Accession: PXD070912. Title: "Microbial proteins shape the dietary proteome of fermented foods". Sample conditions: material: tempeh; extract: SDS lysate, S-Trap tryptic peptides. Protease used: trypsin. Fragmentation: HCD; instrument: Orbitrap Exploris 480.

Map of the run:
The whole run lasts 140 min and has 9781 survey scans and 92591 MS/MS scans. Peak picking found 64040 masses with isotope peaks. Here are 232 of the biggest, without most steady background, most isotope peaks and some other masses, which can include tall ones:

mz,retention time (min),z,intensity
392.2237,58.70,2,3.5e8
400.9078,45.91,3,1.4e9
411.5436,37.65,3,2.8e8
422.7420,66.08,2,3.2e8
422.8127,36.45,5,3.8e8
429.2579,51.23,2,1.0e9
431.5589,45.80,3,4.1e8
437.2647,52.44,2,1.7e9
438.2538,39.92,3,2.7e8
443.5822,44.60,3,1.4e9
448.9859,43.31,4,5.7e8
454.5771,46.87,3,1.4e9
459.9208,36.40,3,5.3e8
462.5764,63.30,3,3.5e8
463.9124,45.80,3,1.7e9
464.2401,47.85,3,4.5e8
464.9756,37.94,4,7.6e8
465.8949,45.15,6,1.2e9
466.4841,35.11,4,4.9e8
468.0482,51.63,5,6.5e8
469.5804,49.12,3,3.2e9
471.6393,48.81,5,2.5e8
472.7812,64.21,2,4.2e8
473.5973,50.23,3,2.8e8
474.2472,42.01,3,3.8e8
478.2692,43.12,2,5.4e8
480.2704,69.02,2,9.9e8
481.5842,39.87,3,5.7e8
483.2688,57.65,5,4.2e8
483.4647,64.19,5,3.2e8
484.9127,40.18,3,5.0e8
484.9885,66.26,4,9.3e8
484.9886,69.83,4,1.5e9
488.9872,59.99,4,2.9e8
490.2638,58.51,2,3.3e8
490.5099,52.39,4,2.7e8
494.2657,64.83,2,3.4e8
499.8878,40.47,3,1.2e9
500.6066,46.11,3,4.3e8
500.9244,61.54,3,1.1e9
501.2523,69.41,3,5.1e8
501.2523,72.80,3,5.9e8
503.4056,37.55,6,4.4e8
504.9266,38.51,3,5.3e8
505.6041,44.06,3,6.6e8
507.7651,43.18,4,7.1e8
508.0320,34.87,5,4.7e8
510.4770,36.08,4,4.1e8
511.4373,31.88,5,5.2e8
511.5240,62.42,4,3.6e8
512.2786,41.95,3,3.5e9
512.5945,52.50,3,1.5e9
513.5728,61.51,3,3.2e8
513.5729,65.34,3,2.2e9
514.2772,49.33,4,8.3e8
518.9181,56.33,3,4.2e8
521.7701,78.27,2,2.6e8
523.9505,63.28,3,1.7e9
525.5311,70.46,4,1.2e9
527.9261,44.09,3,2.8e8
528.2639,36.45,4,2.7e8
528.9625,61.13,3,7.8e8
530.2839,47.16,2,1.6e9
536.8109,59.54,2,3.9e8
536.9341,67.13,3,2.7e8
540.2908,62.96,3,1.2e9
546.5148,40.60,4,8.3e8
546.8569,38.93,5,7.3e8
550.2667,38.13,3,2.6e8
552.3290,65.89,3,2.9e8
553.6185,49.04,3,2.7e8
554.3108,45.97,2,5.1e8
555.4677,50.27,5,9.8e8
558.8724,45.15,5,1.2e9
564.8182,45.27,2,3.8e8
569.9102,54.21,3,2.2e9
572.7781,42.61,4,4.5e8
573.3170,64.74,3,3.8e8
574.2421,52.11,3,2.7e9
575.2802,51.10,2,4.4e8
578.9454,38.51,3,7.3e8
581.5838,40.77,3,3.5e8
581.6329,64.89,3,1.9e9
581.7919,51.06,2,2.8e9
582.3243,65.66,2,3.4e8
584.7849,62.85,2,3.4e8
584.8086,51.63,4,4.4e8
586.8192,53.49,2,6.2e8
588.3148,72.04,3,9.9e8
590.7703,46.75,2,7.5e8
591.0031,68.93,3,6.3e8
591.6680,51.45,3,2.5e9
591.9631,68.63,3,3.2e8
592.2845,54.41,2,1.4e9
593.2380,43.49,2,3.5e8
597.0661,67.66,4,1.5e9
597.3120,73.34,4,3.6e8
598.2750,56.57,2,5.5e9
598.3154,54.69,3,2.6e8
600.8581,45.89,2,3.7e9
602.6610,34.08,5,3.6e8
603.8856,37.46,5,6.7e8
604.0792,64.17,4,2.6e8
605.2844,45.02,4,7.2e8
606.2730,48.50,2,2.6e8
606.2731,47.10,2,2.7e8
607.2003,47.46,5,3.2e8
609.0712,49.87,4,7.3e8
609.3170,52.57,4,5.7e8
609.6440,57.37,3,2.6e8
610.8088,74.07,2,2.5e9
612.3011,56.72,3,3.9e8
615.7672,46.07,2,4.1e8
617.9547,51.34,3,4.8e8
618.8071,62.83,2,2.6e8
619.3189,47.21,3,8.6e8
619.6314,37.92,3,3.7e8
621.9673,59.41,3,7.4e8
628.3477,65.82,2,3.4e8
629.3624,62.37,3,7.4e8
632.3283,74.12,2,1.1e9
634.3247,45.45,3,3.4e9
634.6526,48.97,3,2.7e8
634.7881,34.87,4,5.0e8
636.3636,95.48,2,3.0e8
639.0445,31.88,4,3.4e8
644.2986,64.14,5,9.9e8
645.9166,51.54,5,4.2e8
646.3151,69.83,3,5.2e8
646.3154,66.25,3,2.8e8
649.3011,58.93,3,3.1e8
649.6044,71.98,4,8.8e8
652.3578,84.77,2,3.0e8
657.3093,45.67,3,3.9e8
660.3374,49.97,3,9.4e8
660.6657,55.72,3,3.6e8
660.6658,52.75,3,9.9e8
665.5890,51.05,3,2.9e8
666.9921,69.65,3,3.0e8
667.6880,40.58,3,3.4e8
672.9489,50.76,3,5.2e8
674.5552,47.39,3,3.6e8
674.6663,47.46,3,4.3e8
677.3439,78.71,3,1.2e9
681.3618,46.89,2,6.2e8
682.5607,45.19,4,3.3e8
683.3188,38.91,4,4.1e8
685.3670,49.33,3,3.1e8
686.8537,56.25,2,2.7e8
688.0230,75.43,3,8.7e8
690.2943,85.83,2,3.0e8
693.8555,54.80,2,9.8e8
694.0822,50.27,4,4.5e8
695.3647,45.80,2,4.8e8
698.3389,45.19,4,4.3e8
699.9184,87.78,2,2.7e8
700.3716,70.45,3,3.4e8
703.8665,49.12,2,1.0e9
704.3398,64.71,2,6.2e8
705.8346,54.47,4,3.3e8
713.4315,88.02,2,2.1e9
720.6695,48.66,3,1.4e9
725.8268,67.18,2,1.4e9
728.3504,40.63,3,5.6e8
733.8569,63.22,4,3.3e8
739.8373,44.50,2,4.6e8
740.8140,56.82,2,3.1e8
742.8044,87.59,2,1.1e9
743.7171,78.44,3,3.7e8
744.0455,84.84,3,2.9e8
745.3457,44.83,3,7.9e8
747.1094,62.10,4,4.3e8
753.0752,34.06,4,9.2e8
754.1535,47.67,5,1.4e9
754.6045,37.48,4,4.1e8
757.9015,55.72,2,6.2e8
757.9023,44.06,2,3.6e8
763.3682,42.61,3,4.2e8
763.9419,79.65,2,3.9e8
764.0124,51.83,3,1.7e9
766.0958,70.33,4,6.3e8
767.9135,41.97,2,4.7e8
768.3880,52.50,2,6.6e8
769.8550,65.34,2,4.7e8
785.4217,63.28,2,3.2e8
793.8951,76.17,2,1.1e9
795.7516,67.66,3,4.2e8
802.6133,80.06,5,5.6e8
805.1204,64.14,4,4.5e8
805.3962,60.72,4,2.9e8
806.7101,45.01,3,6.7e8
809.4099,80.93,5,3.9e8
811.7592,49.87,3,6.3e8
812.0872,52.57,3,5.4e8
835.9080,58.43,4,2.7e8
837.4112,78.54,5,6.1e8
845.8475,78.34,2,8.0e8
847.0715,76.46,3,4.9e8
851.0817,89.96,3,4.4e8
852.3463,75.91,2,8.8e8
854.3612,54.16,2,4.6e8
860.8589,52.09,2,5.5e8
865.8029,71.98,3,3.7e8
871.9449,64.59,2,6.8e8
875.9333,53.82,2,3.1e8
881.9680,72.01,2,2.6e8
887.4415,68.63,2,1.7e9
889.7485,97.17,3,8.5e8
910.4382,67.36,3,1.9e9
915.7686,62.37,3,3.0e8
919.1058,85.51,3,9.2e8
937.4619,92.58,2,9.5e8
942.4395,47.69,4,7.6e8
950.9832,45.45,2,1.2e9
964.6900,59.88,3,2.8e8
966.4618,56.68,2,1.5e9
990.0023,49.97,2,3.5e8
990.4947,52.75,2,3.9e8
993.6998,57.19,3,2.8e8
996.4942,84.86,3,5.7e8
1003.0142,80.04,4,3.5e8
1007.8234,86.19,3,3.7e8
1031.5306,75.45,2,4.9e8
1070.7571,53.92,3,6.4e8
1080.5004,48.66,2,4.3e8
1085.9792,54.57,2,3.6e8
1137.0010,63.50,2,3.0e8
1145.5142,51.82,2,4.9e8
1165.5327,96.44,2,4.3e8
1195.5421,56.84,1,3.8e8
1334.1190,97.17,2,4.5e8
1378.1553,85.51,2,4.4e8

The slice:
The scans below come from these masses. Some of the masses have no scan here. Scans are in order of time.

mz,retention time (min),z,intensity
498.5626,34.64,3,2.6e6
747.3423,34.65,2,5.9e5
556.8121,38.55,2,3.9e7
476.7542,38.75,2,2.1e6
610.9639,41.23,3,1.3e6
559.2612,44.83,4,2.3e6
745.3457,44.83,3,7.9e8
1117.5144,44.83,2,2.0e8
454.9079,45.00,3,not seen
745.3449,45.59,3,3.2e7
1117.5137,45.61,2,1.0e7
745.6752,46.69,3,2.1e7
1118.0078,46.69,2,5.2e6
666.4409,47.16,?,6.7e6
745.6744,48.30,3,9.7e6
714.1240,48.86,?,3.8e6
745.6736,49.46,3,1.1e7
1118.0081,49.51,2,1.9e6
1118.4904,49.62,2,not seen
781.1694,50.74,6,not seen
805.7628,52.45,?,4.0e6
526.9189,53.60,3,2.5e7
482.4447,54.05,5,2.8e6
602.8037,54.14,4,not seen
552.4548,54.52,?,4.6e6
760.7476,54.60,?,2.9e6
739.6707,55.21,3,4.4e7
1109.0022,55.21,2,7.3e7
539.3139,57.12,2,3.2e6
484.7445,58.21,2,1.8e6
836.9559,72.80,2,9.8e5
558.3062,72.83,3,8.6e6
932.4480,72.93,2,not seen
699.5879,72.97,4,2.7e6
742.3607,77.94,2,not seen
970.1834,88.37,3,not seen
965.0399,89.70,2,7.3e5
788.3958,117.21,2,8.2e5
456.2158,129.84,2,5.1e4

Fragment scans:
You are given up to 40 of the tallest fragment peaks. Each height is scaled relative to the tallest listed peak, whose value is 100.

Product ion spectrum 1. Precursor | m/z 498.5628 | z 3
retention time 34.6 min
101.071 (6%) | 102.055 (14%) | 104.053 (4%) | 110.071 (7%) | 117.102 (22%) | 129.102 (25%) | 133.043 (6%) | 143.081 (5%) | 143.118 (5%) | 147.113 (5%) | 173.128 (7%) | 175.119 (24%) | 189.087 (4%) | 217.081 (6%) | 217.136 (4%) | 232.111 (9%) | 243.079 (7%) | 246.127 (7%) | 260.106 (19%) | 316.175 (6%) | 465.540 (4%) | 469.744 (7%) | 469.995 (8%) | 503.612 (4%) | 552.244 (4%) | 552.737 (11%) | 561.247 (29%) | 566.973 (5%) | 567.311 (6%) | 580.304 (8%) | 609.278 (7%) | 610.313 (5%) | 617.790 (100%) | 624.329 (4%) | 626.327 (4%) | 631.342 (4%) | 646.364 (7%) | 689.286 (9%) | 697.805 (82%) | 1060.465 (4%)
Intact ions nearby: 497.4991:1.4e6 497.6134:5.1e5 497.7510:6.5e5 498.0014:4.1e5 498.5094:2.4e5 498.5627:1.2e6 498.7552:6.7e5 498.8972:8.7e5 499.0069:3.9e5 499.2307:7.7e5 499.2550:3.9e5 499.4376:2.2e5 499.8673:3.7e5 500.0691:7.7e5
Top candidate: VC[Carbamidomethyl]LQSC[Carbamidomethyl]DRYHR
Match confidence: 0.99
Annotation: {"101.071": "imm(Q)", "110.071": "imm(H)", "133.043": "imm(C(cam))", "175.119": "y1", "232.111": "a2", "260.106": "b2", "316.175": "y4(2+)", "465.540": "y10(3+)", "552.244": "y8-18(2+)", "552.737": "y8-17(2+)", "561.247": "y8(2+)", "609.278": "y9-17(2+)", "617.790": "y9(2+)", "631.342": "y4", "689.286": "y10-17(2+)", "697.805": "y10(2+)"}

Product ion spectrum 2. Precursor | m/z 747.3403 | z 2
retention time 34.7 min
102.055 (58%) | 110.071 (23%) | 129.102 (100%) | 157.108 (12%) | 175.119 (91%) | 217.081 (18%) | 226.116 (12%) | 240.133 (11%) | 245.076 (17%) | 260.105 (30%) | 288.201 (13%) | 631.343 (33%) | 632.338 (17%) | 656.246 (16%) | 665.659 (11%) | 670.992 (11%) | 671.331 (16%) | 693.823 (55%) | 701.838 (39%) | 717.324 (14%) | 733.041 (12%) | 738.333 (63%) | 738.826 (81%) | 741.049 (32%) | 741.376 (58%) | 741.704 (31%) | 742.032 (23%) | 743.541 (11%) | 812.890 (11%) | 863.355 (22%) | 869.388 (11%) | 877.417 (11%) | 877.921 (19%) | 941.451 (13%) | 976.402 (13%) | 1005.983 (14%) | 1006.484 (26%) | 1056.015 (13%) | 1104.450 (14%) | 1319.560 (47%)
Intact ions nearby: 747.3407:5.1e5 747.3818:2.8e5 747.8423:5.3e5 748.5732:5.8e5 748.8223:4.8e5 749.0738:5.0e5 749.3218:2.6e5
Same neutral mass as scan 1, at another charge and at about the same time. Recurring here: that scan's b2, y1 and y4.
Top candidate: VC[Carbamidomethyl]LQSC[Carbamidomethyl]DRYHR
Match confidence: 0.90
Annotation: {"110.071": "imm(H)", "157.108": "y1-18", "175.119": "y1", "260.105": "b2", "631.343": "y4", "738.333": "p-18(2+)", "738.826": "p-17(2+)", "976.402": "y7-17", "1104.450": "y8-17", "1319.560": "b10"}

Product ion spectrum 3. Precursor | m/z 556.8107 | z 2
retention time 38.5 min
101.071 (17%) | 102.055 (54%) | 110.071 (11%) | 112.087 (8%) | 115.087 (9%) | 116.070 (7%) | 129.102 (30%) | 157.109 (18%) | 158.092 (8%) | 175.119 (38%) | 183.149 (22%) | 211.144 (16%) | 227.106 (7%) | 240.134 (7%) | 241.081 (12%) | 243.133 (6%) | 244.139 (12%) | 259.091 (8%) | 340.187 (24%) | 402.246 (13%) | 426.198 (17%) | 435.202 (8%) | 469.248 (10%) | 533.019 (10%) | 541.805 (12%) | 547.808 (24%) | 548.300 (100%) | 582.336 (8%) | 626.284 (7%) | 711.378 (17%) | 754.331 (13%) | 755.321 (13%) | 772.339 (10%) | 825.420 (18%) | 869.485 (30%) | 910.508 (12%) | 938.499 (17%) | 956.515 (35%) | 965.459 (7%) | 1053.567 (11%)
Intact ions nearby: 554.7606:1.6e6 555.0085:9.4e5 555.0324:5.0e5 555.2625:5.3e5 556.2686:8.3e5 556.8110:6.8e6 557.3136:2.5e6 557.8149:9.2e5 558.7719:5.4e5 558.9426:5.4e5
Top candidate: RSPQLENLR
Match confidence: 0.99
Annotation: {"101.071": "imm(Q)", "102.055": "imm(E)", "112.087": "imm(R-17)", "157.109": "y1-18", "158.092": "y1-17", "175.119": "y1", "243.133": "LE internal", "244.139": "b2", "402.246": "y3", "469.248": "b4", "547.808": "p-18(2+)", "548.300": "p-17(2+)", "582.336": "b5", "711.378": "b6", "825.420": "b7", "869.485": "y7", "910.508": "a8", "938.499": "b8", "956.515": "y8"}

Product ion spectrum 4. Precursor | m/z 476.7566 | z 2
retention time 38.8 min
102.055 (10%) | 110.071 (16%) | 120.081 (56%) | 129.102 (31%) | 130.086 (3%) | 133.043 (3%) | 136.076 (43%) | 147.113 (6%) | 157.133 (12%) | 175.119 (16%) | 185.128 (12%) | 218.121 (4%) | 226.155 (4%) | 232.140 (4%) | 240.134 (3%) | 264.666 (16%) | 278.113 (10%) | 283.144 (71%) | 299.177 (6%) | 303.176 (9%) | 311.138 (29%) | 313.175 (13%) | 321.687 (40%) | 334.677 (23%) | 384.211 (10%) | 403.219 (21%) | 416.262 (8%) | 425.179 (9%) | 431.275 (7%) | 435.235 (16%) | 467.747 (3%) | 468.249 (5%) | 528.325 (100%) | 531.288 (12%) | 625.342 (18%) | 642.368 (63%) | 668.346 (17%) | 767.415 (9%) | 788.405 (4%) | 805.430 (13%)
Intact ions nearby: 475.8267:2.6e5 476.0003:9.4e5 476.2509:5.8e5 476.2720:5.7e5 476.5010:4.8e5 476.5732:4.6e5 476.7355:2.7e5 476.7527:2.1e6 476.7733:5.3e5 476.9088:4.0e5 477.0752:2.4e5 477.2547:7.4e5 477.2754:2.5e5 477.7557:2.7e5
Top candidate: FYNPKAGR
Match confidence: 0.99
Annotation: {"120.081": "imm(F)", "136.076": "imm(Y)", "175.119": "y1", "226.155": "PK internal", "232.140": "y2", "264.666": "y5(2+)", "278.113": "YN internal", "283.144": "a2", "303.176": "y3", "311.138": "b2", "313.175": "y6-17(2+)", "321.687": "y6(2+)", "403.219": "y7(2+)", "425.179": "b3", "431.275": "y4", "467.747": "p-18(2+)", "528.325": "y5", "625.342": "y6-17", "642.368": "y6", "788.405": "y7-17", "805.430": "y7"}

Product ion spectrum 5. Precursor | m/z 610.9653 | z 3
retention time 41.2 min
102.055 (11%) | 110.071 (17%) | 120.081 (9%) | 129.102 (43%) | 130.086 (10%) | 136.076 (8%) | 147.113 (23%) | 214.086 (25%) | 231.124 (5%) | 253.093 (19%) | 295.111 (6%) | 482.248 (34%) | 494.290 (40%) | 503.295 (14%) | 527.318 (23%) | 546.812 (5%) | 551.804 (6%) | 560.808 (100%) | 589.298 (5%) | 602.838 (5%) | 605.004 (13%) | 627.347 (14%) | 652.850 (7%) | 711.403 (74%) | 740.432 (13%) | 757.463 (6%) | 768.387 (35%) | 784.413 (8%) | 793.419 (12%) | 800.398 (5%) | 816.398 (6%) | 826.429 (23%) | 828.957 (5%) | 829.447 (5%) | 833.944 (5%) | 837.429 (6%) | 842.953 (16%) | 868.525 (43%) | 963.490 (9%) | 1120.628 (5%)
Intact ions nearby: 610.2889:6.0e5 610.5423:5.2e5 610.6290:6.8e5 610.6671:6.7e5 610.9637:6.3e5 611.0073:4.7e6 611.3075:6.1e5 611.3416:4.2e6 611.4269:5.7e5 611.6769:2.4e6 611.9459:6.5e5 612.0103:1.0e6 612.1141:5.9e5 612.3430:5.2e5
Top candidate: AQALRDSSMAGYMSSKK
Match confidence: 0.60
Annotation: {"129.102": "y1-18", "130.086": "y1-17", "136.076": "imm(Y)", "147.113": "y1", "800.398": "y7", "816.398": "y15(2+)"}
Probably co-isolated: LREVELKHDPSPPSVK (3+, m/z 611.01): y5 527.318, b5 627.347, y7 711.403, b6 740.432, y8 826.429, b7 868.525, y9 963.490

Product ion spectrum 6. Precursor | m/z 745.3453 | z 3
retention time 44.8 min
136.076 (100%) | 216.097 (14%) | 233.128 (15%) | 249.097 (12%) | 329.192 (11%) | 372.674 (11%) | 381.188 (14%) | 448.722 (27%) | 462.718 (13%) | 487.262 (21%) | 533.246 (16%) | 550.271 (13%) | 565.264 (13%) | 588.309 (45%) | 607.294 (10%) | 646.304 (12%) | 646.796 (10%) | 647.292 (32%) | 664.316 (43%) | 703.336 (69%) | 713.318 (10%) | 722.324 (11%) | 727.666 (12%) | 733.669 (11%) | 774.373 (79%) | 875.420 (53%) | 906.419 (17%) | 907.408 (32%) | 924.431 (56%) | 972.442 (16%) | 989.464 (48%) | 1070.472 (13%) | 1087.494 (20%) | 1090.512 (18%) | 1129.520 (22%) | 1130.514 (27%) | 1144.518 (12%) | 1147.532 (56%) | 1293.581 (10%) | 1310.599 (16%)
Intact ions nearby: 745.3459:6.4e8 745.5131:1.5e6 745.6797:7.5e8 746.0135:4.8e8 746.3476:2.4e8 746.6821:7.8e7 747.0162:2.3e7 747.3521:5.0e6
Top candidate: QHGNIGGPYYGTNTADTGTGPR
Match confidence: 0.99
Annotation: {"136.076": "imm(Y)", "216.097": "TN internal", "249.097": "b2-17", "329.192": "y3", "372.674": "b8-17(2+)", "381.188": "b8(2+)", "462.718": "b9(2+)", "487.262": "y5", "533.246": "b5-17", "550.271": "b5", "565.264": "y12-18(2+)", "588.309": "y6", "607.294": "b6", "646.304": "b7-18", "646.796": "y13-18(2+)", "647.292": "b7-17", "664.316": "b7", "703.336": "y7", "722.324": "b14-17(2+)", "774.373": "y8", "875.420": "y9", "906.419": "b9-18", "907.408": "b9-17", "924.431": "b9", "972.442": "y10-17", "989.464": "y10", "1070.472": "b10-17", "1087.494": "b10", "1090.512": "y11", "1129.520": "y12-18", "1130.514": "y12-17", "1144.518": "b11", "1147.532": "y12", "1310.599": "y13"}

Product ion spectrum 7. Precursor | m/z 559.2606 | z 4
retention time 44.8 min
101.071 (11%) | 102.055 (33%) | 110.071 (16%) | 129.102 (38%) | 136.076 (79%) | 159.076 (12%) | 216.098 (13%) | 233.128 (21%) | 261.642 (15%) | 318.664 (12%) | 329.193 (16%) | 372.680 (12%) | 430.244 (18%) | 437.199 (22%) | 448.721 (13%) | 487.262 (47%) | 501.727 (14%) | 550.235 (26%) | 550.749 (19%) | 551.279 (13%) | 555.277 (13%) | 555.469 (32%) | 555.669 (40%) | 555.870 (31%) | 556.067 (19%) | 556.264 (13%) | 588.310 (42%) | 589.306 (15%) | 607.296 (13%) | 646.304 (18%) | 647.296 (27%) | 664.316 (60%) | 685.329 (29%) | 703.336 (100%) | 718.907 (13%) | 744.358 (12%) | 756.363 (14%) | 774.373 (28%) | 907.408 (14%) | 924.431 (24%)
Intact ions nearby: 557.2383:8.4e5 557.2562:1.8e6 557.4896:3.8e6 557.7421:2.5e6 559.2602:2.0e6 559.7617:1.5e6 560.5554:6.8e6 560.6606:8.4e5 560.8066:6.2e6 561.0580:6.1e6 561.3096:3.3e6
Same neutral mass as scan 6, in a different charge state and at about the same time. Recurring here: that scan's b6, b7, b9, y3, y5, y6, y7 and y8.
Top candidate: QHGNIGGPYYGTNTADTGTGPR
Match confidence: 0.90
Annotation: {"101.071": "a1", "110.071": "imm(H)", "136.076": "imm(Y)", "159.076": "GT internal", "216.098": "TN internal", "329.193": "y3", "430.244": "y4", "487.262": "y5", "588.310": "y6", "607.296": "b6", "646.304": "b7-18", "664.316": "b7", "685.329": "y7-18", "703.336": "y7", "756.363": "y8-18", "774.373": "y8", "907.408": "b9-17", "924.431": "b9"}

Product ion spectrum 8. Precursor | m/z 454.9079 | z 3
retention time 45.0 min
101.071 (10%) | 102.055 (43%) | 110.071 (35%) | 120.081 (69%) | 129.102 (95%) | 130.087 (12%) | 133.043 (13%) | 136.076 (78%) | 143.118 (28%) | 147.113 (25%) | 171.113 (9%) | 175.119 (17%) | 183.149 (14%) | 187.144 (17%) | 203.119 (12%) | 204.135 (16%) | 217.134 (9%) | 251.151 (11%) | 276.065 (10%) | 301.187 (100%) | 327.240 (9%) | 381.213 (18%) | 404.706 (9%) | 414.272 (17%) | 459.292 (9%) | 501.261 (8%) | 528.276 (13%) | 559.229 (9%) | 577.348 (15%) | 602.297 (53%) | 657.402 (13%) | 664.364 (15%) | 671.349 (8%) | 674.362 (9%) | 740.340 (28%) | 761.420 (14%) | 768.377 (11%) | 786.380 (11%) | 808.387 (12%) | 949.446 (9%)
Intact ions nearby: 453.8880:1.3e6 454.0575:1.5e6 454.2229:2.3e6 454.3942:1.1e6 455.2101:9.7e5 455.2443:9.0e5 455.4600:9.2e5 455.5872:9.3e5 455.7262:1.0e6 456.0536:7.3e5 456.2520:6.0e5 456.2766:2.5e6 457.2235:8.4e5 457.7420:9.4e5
Top candidate: KVVC[Carbamidomethyl]DPSYLPGK
Match confidence: 0.99
Annotation: {"129.102": "y1-18", "130.087": "y1-17", "133.043": "imm(C(cam))", "136.076": "imm(Y)", "147.113": "y1", "204.135": "y2", "276.065": "C[Carbamidomethyl]D internal", "301.187": "y3", "327.240": "b3", "381.213": "y7(2+)", "414.272": "y4", "602.297": "b5", "664.364": "y6", "761.420": "y7", "768.377": "b7-18", "786.380": "b7", "949.446": "b8"}

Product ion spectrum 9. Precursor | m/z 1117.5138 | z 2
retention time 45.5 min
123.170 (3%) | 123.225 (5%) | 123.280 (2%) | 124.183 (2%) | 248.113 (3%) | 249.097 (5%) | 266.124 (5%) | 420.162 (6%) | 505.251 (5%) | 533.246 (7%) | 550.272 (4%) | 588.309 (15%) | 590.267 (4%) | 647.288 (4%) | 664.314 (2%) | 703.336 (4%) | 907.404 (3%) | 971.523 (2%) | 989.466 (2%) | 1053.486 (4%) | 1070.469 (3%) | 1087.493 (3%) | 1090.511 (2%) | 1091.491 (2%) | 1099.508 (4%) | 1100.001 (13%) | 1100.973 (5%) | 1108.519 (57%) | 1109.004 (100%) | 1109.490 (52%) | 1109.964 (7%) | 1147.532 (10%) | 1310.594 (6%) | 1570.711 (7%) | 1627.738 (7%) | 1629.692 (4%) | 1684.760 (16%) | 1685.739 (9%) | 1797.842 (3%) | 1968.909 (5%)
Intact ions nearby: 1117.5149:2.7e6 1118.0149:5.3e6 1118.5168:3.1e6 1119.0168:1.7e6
The same neutral mass as scan 7, at another charge. Shared peaks include that scan's b7, y6 and y7.
Top candidate: QHGNIGGPYYGTNTADTGTGPR
Match confidence: 0.99
Annotation: {"248.113": "b2-18", "249.097": "b2-17", "266.124": "b2", "420.162": "b4-17", "533.246": "b5-17", "550.272": "b5", "588.309": "y6", "590.267": "b6-17", "647.288": "b7-17", "664.314": "b7", "703.336": "y7", "907.404": "b9-17", "989.466": "y10", "1053.486": "y21(2+)", "1070.469": "b10-17", "1087.493": "b10", "1090.511": "y11", "1109.004": "p-17(2+)", "1147.532": "y12", "1310.594": "y13", "1570.711": "y15", "1627.738": "y16", "1629.692": "b16-17", "1684.760": "y17", "1797.842": "y18", "1968.909": "y20"}

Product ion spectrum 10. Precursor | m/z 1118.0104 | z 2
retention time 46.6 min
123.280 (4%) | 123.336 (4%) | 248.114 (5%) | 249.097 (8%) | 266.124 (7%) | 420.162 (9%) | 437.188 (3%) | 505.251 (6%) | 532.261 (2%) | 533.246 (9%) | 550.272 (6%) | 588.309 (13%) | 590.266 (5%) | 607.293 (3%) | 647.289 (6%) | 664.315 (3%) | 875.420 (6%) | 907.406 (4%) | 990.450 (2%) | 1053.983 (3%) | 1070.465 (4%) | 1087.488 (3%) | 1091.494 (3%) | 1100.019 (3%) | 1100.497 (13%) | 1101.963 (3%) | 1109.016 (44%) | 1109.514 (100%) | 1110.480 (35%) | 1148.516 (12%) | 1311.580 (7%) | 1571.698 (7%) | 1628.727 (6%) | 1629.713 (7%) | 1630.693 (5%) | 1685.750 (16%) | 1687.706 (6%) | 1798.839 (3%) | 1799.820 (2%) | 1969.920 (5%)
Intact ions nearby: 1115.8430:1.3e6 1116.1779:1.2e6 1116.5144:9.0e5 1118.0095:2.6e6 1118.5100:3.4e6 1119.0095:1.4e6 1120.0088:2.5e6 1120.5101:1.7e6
Compared with scan 6, the neutral mass is about 0.99 Da heavier. Recurring here: scan 6's b5, b6, b7, b10, y6 and y9. Shifted by that mass: that scan's y10 to 990.450, y11 to 1091.494, y12 to 1148.516, y13 to 1311.580.
Top candidate: QHGNIGGPYYGTN[Deamidated]TADTGTGPR
Match confidence: 0.99
Annotation: {"248.114": "b2-18", "249.097": "b2-17", "266.124": "b2", "420.162": "b4-17", "437.188": "b4", "532.261": "b5-18", "533.246": "b5-17", "550.272": "b5", "588.309": "y6", "590.266": "b6-17", "607.293": "b6", "647.289": "b7-17", "664.315": "b7", "875.420": "y9", "907.406": "b9-17", "990.450": "y10", "1053.983": "y21(2+)", "1070.465": "b10-17", "1087.488": "b10", "1091.494": "y11", "1148.516": "y12", "1311.580": "y13", "1571.698": "y15", "1628.727": "y16", "1685.750": "y17"}

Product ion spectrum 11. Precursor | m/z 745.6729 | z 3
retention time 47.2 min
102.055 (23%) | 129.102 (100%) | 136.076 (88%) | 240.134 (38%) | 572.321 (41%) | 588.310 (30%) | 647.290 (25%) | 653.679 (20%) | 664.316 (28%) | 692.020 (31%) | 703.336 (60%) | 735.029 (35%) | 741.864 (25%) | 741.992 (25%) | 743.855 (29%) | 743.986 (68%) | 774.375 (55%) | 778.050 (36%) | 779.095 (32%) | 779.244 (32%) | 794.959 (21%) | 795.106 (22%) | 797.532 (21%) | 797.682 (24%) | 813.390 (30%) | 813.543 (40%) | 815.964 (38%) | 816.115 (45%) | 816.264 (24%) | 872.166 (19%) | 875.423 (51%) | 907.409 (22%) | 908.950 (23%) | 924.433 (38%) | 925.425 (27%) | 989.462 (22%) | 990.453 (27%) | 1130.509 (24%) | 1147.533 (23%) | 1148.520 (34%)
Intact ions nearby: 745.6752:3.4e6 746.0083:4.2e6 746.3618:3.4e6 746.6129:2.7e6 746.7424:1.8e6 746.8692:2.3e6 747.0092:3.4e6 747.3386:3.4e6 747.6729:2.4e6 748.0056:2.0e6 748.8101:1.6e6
Same neutral mass as scan 10, in a different charge state. Recurring here: scan 10's b7, y6, y9, y10 and y12.
Top candidate: QHGNIGGPYYGTN[Deamidated]TADTGTGPR
Match confidence: 0.80
Annotation: {"136.076": "imm(Y)", "588.310": "y6", "647.290": "b7-17", "664.316": "b7", "703.336": "y7", "774.375": "y8", "875.423": "y9", "907.409": "b9-17", "924.433": "b9", "990.453": "y10", "1130.509": "y12-18", "1148.520": "y12"}

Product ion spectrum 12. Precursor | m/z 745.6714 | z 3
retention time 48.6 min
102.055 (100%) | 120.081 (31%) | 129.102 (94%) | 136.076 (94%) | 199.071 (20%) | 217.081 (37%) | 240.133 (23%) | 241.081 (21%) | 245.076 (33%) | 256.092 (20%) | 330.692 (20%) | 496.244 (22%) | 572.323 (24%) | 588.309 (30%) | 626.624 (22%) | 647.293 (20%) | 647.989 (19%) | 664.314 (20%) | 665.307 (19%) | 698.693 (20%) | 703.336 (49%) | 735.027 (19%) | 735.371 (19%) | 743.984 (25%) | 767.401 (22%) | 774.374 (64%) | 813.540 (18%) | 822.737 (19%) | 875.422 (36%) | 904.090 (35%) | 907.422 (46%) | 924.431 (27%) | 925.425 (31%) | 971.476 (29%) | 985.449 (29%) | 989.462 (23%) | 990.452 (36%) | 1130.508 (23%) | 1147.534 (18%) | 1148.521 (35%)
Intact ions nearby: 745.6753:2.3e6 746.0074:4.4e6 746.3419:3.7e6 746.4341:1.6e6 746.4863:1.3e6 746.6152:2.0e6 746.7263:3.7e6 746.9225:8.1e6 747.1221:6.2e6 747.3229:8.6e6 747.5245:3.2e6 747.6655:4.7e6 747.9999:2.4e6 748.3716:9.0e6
Same neutral mass as scan 10, at another charge, but 2 min later. The peaks in common include that scan's b7, y6, y9, y10 and y12.
Top candidate: QHGNIGGPYYGTN[Deamidated]TADTGTGPR
Match confidence: 0.70
Lower-ranked matches: QHGN[Deamidated]IGGPYYGTNTADTGTGPR [0.05]
Annotation for the first candidate: {"136.076": "imm(Y)", "588.309": "y6", "647.293": "b7-17", "664.314": "b7", "703.336": "y7", "774.374": "y8", "875.422": "y9", "924.431": "b9", "985.449": "y20(2+)", "990.452": "y10", "1130.508": "y12-18", "1148.521": "y12"}

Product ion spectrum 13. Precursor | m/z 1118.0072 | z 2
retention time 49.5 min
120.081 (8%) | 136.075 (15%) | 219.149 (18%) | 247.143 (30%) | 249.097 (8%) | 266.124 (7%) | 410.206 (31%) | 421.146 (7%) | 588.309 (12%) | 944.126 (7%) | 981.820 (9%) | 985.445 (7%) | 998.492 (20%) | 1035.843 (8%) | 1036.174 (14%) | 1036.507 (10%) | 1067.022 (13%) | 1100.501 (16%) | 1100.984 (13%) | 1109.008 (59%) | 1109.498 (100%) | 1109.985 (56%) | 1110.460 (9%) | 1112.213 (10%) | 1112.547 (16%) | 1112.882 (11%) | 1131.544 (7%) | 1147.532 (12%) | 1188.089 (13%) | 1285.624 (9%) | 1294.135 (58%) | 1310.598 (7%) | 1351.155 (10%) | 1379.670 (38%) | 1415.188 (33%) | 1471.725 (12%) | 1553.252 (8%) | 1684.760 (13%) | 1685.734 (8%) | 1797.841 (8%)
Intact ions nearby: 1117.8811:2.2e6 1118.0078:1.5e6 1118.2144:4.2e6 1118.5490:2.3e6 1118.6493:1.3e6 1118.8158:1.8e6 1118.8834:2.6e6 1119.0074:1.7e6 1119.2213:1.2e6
Compared with scan 6, this peptide measures about 0.99 Da heavier. Recurring here: scan 6's y6, y12 and y13.
Top candidate: QHGN[Deamidated]IGGPYYGTNTADTGTGPR
Match confidence: 0.85
Annotation: {"136.075": "imm(Y)", "249.097": "b2-17", "266.124": "b2", "421.146": "b4-17", "588.309": "y6", "985.445": "y20(2+)", "1109.008": "p-18(2+)", "1109.498": "p-17(2+)", "1147.532": "y12", "1310.598": "y13", "1684.760": "y17", "1797.841": "y18"}

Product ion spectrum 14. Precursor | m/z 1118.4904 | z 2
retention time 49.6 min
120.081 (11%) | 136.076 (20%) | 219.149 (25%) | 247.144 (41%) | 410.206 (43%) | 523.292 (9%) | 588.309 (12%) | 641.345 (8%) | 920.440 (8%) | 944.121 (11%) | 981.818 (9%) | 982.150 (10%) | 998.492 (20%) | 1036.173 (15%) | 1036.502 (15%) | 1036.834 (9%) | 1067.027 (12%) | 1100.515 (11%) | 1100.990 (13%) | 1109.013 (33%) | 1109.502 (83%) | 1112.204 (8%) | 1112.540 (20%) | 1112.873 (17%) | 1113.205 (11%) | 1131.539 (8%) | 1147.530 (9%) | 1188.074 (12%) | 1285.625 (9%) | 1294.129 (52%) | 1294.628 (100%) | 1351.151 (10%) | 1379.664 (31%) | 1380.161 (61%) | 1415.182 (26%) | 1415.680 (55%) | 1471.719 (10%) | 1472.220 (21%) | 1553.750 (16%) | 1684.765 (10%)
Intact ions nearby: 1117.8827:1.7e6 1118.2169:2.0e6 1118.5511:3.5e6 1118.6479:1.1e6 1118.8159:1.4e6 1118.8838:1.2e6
Top candidate: QHGN[Deamidated]IGGPYYGTNTADTGTGPR as its M+1 isotope
Match confidence: 0.35
Lower-ranked matches: Q[Deamidated]HGN[Deamidated]IGGPYYGTNTADTGTGPR [0.10]
Annotation for the first candidate: {"136.076": "imm(Y)", "588.309": "y6", "1109.013": "p-18(2+)", "1109.502": "p-17(2+)", "1147.530": "y12", "1684.765": "y17"}

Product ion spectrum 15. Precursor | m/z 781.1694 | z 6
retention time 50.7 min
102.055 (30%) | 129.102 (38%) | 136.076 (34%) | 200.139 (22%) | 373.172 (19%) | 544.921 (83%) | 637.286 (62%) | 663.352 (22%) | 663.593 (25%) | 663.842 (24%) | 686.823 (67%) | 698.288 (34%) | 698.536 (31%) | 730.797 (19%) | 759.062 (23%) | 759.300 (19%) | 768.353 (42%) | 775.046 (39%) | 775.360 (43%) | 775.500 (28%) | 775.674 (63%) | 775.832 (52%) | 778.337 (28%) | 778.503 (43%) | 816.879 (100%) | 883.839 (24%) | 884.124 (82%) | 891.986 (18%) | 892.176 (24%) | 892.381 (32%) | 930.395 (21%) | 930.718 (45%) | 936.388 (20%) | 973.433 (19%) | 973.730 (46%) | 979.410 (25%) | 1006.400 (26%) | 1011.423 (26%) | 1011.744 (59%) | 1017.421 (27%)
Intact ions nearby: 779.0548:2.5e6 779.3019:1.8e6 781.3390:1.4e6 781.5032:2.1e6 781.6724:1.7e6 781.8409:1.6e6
Top candidate: QVEEETREKEEEHQEQHEEEEDENPYVFEEDKDFSTR
Match confidence: 0.60
Annotation: {"102.055": "imm(E)", "136.076": "imm(Y)", "200.139": "a2", "373.172": "EDK internal", "544.921": "y13(3+)", "637.286": "y10(2+)", "686.823": "y11(2+)", "768.353": "y12(2+)", "778.337": "p-17(6+)", "778.503": "p-17(6+) 13C", "816.879": "y13(2+)", "936.388": "b22(3+)", "979.410": "b23(3+)", "1017.421": "b24(3+)"}

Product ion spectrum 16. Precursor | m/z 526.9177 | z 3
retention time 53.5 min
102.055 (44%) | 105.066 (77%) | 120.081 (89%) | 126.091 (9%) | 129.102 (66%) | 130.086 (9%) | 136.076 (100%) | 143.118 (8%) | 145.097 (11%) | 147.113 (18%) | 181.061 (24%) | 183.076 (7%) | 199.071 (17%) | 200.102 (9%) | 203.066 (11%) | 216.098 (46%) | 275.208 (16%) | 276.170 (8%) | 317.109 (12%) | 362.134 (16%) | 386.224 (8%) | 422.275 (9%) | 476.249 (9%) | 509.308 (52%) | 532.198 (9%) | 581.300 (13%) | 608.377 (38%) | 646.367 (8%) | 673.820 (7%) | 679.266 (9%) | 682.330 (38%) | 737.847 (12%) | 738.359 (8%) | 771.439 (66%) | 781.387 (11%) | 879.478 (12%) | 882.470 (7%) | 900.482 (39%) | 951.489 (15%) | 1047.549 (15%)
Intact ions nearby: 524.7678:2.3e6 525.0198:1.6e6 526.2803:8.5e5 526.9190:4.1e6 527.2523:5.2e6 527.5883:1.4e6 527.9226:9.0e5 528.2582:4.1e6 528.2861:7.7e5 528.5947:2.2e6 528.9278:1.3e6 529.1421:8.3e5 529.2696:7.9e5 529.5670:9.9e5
Top candidate: none found

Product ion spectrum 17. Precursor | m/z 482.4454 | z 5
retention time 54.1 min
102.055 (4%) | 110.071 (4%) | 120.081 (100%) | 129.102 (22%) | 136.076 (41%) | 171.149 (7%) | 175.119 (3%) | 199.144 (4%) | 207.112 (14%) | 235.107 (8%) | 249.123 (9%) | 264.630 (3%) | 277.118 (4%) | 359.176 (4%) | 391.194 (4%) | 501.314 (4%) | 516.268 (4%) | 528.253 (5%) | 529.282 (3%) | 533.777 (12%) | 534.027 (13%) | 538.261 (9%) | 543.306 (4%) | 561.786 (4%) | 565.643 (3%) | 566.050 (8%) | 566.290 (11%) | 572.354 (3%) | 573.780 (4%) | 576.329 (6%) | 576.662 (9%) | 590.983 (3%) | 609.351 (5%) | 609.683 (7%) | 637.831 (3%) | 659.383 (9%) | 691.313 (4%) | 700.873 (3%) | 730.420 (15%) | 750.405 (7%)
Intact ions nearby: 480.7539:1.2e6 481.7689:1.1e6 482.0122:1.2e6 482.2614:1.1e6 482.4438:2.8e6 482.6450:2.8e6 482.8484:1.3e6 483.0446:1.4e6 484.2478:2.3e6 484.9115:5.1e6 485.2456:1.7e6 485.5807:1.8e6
Top candidate: FEAPRYEAGIKAPSSIYHSER
Match confidence: 0.90
Annotation: {"102.055": "imm(E)", "110.071": "imm(H)", "120.081": "imm(F)", "136.076": "imm(Y)", "175.119": "y1", "249.123": "a2", "264.630": "y4(2+)", "277.118": "b2", "359.176": "y9(3+)", "391.194": "y3", "528.253": "y4", "538.261": "y9(2+)", "573.780": "y10(2+)", "637.831": "y11(2+)", "691.313": "y5"}

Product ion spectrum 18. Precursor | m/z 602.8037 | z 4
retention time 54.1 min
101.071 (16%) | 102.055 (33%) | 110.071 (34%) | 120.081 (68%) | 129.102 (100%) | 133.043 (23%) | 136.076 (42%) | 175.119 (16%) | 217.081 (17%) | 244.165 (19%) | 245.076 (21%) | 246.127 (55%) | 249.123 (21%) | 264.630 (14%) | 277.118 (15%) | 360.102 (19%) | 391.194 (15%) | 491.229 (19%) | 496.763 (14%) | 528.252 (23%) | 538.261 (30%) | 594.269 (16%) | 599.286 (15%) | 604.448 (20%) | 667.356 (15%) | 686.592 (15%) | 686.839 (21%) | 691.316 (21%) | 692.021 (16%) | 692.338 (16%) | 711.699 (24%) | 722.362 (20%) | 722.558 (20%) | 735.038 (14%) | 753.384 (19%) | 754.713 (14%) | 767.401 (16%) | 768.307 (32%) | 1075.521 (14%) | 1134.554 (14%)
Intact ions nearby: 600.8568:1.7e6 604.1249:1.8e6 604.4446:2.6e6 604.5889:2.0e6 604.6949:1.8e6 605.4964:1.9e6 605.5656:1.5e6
Same neutral mass as scan 17, in a different charge state and at about the same time. Shared peaks include scan 17's b2, y1, y3, y4, y4(2+), y5 and y9(2+).
Top candidate: FEAPRYEAGIKAPSSIYHSER
Match confidence: 0.90
Annotation: {"102.055": "imm(E)", "110.071": "imm(H)", "120.081": "imm(F)", "136.076": "imm(Y)", "175.119": "y1", "249.123": "a2", "264.630": "y4(2+)", "277.118": "b2", "391.194": "y3", "528.252": "y4", "538.261": "y9(2+)", "691.316": "y5", "1075.521": "y9", "1134.554": "b10"}

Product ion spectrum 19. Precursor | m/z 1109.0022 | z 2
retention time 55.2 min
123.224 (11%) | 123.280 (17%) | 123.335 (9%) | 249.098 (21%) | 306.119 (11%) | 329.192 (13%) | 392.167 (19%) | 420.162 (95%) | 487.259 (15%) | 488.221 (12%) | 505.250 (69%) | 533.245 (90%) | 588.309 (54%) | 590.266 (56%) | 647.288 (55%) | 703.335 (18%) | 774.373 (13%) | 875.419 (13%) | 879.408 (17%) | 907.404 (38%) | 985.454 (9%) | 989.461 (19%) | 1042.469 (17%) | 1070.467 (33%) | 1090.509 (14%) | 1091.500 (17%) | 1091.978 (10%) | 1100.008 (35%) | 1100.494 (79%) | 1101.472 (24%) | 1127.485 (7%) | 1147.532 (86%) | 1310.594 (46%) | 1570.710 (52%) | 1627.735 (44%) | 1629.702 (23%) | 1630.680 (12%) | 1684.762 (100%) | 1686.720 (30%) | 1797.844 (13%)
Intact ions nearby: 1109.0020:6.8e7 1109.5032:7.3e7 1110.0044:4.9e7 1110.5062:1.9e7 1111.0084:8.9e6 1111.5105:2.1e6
Compared with scan 9, this peptide measures about 17.02 Da lighter. The peaks in common include that scan's y10, y11, y12, y13, y15, y16, y17 and y18. Moved by the same mass: scan 9's b2 to 249.098, b5 to 533.245, b7 to 647.288, b10 to 1070.467.
Top candidate: [Gln->pyro-Glu]-QHGNIGGPYYGTNTADTGTGPR
Match confidence: 0.99
Annotation: {"249.098": "b2", "306.119": "b3", "329.192": "y3", "392.167": "a4", "420.162": "b4", "487.259": "y5", "505.250": "a5", "533.245": "b5", "588.309": "y6", "590.266": "b6", "647.288": "b7", "703.335": "y7", "774.373": "y8", "875.419": "y9", "879.408": "a9", "907.404": "b9", "989.461": "y10", "1042.469": "a10", "1070.467": "b10", "1090.509": "y11", "1100.494": "p-17(2+)", "1127.485": "b11", "1147.532": "y12", "1310.594": "y13", "1570.710": "y15", "1627.735": "y16", "1629.702": "b16", "1684.762": "y17", "1797.844": "y18"}

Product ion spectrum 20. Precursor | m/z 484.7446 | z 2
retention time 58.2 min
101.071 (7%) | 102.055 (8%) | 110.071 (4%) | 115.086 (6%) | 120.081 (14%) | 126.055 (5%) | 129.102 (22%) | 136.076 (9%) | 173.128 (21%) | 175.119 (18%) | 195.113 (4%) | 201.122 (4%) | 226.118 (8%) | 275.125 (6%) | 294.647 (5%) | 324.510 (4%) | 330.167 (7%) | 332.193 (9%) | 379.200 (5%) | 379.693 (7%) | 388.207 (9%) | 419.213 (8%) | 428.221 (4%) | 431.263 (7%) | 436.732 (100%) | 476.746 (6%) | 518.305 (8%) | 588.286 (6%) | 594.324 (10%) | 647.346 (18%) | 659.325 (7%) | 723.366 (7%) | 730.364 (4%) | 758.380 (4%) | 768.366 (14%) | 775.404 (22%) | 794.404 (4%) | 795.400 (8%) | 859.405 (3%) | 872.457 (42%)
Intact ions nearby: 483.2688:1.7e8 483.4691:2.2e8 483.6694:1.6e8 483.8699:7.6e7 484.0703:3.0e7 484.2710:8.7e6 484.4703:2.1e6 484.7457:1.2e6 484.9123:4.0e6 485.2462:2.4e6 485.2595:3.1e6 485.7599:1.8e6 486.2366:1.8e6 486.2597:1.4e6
Top candidate: no confident match

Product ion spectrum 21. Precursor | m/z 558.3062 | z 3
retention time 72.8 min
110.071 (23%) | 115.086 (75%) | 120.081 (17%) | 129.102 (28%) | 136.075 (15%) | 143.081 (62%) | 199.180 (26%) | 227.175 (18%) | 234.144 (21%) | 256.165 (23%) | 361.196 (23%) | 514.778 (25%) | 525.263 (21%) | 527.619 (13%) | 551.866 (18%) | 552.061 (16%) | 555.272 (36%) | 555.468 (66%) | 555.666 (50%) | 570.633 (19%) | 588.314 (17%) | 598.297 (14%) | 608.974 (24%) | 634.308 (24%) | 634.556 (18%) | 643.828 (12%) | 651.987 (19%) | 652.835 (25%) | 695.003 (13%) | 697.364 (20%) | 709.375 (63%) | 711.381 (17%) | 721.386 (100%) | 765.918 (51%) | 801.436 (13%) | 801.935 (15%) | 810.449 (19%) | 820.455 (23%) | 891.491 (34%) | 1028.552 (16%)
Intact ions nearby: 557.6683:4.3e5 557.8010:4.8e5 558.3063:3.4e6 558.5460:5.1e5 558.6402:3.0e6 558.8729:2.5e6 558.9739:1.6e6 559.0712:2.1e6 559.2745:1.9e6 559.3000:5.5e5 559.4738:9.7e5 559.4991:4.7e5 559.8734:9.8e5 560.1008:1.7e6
Top candidate: AALLEFHAVPVYQSK
Match confidence: 0.99
Annotation: {"110.071": "imm(H)", "115.086": "a2", "120.081": "imm(F)", "129.102": "y1-18", "136.075": "imm(Y)", "143.081": "b2", "199.180": "LL-28 internal", "227.175": "LL internal", "234.144": "y2", "256.165": "b3", "361.196": "y6(2+)", "514.778": "y9(2+)", "525.263": "y4", "588.314": "y10(2+)", "643.828": "y11-18(2+)", "652.835": "y11(2+)", "709.375": "y12(2+)", "711.381": "b13-18(2+)", "721.386": "y6", "765.918": "y13(2+)", "801.436": "y14(2+)", "801.935": "y14(2+) 13C", "820.455": "y7", "891.491": "y8", "1028.552": "y9"}

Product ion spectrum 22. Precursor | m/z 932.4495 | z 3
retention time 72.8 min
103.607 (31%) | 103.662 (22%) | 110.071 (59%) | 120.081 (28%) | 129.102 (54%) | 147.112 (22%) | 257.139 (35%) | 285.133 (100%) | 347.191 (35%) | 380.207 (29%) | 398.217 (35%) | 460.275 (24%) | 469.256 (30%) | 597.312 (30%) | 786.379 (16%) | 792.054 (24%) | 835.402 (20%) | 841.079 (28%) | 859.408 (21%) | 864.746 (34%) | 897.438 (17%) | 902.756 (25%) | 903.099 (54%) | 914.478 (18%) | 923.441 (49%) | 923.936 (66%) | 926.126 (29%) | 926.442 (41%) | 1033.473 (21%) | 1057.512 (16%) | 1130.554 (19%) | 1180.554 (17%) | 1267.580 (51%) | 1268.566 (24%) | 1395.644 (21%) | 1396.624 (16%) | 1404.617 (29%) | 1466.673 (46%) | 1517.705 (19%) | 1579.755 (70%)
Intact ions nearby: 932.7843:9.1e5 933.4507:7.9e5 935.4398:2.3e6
Top candidate: SRVGFSTSSLHSHGVKC[Carbamidomethyl]GDLFNFANA
Match confidence: 0.60
Annotation: {"110.071": "imm(H)", "120.081": "imm(F)", "926.442": "p-18(3+)", "1130.554": "b21(2+)", "1267.580": "y24-18(2+)", "1395.644": "y13-17"}
Probably co-isolated: HFLAQSFNTNEDIAEK (2+, m/z 932.45): y1 147.112, b2 285.133, y3 347.191, b3 398.217, y4 460.275, b4 469.256, b5 597.312, y9 1033.473, y10 1180.554, b12 1404.617, y13 1466.673, b13 1517.705, y14 1579.755

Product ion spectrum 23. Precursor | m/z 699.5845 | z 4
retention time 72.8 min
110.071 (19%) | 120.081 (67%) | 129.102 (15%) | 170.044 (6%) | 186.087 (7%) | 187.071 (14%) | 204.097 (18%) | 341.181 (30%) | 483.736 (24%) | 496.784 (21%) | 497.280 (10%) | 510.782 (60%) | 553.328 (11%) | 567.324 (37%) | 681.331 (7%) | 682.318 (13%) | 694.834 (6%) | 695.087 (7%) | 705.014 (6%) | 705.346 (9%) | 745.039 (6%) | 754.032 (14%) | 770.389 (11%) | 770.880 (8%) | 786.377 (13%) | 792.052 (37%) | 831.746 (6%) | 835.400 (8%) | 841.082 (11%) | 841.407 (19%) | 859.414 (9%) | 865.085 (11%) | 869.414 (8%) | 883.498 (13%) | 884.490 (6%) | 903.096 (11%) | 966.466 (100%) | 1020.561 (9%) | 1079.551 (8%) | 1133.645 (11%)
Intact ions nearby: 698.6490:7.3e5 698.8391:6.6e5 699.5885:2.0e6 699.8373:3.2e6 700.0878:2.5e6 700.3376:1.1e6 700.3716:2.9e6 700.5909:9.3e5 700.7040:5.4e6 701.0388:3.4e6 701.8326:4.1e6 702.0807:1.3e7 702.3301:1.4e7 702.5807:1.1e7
Top candidate: SRVGFSTSSLHSHGVKC[Carbamidomethyl]GDLFNFANA
Match confidence: 0.60
Annotation: {"110.071": "imm(H)", "120.081": "imm(F)", "186.087": "y2-18", "187.071": "y2-17", "204.097": "y2", "695.087": "p-18(4+)", "705.014": "b20(3+)", "705.346": "b20(3+) 13C", "754.032": "b21(3+)", "770.389": "b15(2+)", "792.052": "b22(3+)", "841.082": "b23(3+)"}

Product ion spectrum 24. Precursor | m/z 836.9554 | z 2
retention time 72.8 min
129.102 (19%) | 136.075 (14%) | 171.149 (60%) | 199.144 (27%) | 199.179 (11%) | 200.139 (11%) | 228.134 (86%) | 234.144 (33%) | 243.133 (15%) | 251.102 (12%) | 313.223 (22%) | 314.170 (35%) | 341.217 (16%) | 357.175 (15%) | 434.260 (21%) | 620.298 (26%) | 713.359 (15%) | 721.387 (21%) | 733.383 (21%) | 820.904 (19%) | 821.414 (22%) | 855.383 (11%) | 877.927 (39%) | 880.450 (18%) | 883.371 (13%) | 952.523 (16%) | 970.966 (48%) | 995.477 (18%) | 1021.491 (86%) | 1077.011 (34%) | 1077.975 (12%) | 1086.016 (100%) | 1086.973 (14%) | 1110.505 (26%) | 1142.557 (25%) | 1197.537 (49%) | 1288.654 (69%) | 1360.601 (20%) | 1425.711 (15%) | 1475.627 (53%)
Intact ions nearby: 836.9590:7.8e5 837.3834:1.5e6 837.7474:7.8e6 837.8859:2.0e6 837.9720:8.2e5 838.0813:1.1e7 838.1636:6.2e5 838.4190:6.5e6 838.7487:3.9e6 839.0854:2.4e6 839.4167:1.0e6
Top candidate: AALLEFHAVPVYQSK
Match confidence: 0.60
Annotation: {"129.102": "y1-18", "136.075": "imm(Y)", "234.144": "y2", "721.387": "y6", "952.523": "b9"}

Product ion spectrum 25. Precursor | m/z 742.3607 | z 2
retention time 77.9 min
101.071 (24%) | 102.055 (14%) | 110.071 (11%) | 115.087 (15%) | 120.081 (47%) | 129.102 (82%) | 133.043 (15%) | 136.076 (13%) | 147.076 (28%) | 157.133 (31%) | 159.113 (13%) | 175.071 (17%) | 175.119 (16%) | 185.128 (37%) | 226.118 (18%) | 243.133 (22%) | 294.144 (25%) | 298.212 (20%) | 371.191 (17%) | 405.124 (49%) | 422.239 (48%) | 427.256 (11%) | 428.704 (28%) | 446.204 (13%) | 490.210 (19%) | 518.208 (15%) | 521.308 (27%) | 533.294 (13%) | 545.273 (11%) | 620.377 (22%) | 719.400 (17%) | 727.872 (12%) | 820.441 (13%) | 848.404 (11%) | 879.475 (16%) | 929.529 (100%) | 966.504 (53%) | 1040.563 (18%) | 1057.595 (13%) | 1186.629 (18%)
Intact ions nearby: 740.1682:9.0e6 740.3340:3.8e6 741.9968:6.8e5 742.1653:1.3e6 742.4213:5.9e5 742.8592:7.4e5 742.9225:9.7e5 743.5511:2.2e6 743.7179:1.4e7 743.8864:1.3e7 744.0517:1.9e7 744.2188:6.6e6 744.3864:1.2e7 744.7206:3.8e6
Top candidate: SSDDISC[Carbamidomethyl]VVVKFQ
Match confidence: 0.99
Annotation: {"101.071": "imm(Q)", "120.081": "imm(F)", "133.043": "imm(C(cam))", "147.076": "y1", "175.071": "b2", "294.144": "y2", "298.212": "VVV internal", "405.124": "b4", "422.239": "y3", "446.204": "SC[Carbamidomethyl]VV internal", "490.210": "a5", "518.208": "b5", "521.308": "y4", "620.377": "y5", "879.475": "y7", "966.504": "y8"}

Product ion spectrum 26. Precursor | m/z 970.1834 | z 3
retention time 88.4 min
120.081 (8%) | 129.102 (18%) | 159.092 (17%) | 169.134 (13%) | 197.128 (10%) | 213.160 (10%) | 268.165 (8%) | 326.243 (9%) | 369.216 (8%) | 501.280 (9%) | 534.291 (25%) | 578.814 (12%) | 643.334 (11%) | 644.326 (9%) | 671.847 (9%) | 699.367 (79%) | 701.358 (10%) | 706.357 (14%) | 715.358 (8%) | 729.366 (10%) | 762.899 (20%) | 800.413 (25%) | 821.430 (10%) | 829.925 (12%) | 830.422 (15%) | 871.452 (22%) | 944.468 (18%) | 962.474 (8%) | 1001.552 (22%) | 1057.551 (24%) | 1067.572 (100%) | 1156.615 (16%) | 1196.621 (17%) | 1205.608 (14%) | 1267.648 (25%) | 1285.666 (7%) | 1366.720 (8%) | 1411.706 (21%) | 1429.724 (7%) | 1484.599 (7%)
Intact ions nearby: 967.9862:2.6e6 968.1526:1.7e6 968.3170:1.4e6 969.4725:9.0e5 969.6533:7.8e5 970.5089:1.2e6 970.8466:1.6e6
Top candidate: ISGVTGEGSGVIVEGSLVAEPVATPPAADTK
Match confidence: 0.90
Annotation: {"129.102": "y1-18", "169.134": "PV-28 internal", "197.128": "PV internal", "213.160": "VI internal", "268.165": "PVA internal", "369.216": "PVAT internal", "534.291": "y11(2+)", "644.326": "b7", "699.367": "y7", "800.413": "y8", "871.452": "y9", "944.468": "b11", "1057.551": "b12", "1067.572": "y11", "1156.615": "b13", "1196.621": "y12", "1267.648": "y13", "1285.666": "b14", "1366.720": "y14", "1411.706": "b16-18", "1429.724": "b16"}

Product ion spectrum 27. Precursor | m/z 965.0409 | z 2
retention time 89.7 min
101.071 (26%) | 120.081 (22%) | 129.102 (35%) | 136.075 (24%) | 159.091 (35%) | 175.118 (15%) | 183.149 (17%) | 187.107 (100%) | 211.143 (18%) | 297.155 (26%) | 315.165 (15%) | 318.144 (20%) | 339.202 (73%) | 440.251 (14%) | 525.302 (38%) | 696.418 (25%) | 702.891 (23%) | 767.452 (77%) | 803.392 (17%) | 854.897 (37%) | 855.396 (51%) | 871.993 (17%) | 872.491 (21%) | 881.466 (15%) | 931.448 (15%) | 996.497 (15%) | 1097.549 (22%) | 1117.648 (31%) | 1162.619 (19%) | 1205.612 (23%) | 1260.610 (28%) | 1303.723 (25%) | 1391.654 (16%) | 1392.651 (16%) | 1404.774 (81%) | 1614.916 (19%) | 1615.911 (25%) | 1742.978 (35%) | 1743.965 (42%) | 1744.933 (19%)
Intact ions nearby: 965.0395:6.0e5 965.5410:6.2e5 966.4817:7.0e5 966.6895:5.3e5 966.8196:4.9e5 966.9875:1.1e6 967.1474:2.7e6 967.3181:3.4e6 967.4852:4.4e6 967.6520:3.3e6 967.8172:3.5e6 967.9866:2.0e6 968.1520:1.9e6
Top candidate: GIRVNGVAPGPVWTPIQPA
Match confidence: 0.90
Annotation: {"101.071": "imm(Q)", "159.091": "imm(W)", "183.149": "PI-28 internal", "187.107": "y2", "211.143": "PI internal", "297.155": "y3-18", "315.165": "y3", "339.202": "PIQ internal", "440.251": "TPIQ internal", "525.302": "y5", "696.418": "b7", "702.891": "b14(2+)", "767.452": "b8", "871.993": "b17(2+)", "872.491": "b17(2+) 13C", "1117.648": "b12", "1162.619": "y11", "1303.723": "b13", "1404.774": "b14", "1614.916": "b16", "1615.911": "b16 13C", "1742.978": "b17"}

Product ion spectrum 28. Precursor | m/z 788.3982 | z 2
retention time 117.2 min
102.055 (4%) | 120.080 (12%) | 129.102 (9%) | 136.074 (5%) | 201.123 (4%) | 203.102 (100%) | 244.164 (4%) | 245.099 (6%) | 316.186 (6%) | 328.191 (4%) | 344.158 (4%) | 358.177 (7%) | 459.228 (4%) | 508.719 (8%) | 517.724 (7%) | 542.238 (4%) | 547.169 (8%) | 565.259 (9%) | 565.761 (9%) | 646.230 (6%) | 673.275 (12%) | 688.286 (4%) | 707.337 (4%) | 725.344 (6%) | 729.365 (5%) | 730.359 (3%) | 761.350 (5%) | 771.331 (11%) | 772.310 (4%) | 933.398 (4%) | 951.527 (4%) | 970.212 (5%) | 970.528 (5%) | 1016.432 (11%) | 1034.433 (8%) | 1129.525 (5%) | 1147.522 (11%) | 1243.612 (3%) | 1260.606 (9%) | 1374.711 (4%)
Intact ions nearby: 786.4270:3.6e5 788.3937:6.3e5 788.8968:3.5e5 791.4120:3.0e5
Top candidate: C[Carbamidomethyl]GPVQMPYTLLLPS
Match confidence: 0.99
Annotation: {"136.074": "imm(Y)", "203.102": "y2", "316.186": "y3", "542.238": "b5", "673.275": "b6", "933.398": "b8", "1016.432": "b9-18", "1034.433": "b9", "1129.525": "b10-18", "1147.522": "b10", "1260.606": "b11"}

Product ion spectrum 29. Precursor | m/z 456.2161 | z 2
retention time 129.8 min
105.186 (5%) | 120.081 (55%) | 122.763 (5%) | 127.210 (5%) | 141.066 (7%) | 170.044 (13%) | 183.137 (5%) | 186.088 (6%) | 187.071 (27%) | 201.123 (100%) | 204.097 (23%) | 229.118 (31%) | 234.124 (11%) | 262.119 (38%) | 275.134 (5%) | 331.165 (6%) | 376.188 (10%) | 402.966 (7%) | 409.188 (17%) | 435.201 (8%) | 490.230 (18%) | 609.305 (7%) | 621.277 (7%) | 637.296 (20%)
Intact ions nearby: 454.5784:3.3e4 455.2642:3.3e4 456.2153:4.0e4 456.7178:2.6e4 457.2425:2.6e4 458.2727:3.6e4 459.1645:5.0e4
Top candidate: DLFNFANA
Match confidence: 0.99
Annotation: {"120.081": "imm(F)", "186.088": "y2-18", "187.071": "y2-17", "201.123": "a2", "204.097": "y2", "229.118": "b2", "234.124": "FN-28 internal", "262.119": "FN internal", "275.134": "y3", "376.188": "b3", "409.188": "FNF internal", "490.230": "b4", "609.305": "a5", "637.296": "b5"}

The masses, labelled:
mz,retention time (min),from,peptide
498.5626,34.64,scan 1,VC[Carbamidomethyl]LQSC[Carbamidomethyl]DRYHR
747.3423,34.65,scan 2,VC[Carbamidomethyl]LQSC[Carbamidomethyl]DRYHR
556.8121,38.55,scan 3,RSPQLENLR
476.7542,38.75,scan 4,FYNPKAGR
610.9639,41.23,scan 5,AQALRDSSMAGYMSSKK (uncertain)
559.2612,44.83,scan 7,QHGNIGGPYYGTNTADTGTGPR
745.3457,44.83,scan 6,QHGNIGGPYYGTNTADTGTGPR
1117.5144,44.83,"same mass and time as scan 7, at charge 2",QHGNIGGPYYGTNTADTGTGPR
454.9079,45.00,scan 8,KVVC[Carbamidomethyl]DPSYLPGK
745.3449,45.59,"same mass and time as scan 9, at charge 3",QHGNIGGPYYGTNTADTGTGPR
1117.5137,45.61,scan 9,QHGNIGGPYYGTNTADTGTGPR
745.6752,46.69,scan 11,QHGNIGGPYYGTN[Deamidated]TADTGTGPR (uncertain)
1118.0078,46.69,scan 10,QHGNIGGPYYGTN[Deamidated]TADTGTGPR
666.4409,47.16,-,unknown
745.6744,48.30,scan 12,QHGNIGGPYYGTN[Deamidated]TADTGTGPR (uncertain)
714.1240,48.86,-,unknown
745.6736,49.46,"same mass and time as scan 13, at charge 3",QHGN[Deamidated]IGGPYYGTNTADTGTGPR
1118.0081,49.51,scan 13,QHGN[Deamidated]IGGPYYGTNTADTGTGPR
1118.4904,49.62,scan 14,QHGN[Deamidated]IGGPYYGTNTADTGTGPR as its M+1 isotope (only a guess)
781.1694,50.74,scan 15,QVEEETREKEEEHQEQHEEEEDENPYVFEEDKDFSTR (uncertain)
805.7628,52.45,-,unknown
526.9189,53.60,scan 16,unknown
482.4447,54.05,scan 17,FEAPRYEAGIKAPSSIYHSER
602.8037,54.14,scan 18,FEAPRYEAGIKAPSSIYHSER
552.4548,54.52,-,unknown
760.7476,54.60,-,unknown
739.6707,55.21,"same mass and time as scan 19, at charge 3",[Gln->pyro-Glu]-QHGNIGGPYYGTNTADTGTGPR
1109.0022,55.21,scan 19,[Gln->pyro-Glu]-QHGNIGGPYYGTNTADTGTGPR
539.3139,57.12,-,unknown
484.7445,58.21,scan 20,unknown
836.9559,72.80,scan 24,AALLEFHAVPVYQSK (uncertain)
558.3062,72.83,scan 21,AALLEFHAVPVYQSK
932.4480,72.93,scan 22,SRVGFSTSSLHSHGVKC[Carbamidomethyl]GDLFNFANA (uncertain)
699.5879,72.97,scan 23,SRVGFSTSSLHSHGVKC[Carbamidomethyl]GDLFNFANA (uncertain)
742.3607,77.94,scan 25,SSDDISC[Carbamidomethyl]VVVKFQ
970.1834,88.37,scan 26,ISGVTGEGSGVIVEGSLVAEPVATPPAADTK
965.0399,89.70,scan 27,GIRVNGVAPGPVWTPIQPA
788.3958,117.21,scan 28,C[Carbamidomethyl]GPVQMPYTLLLPS
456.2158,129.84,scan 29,DLFNFANA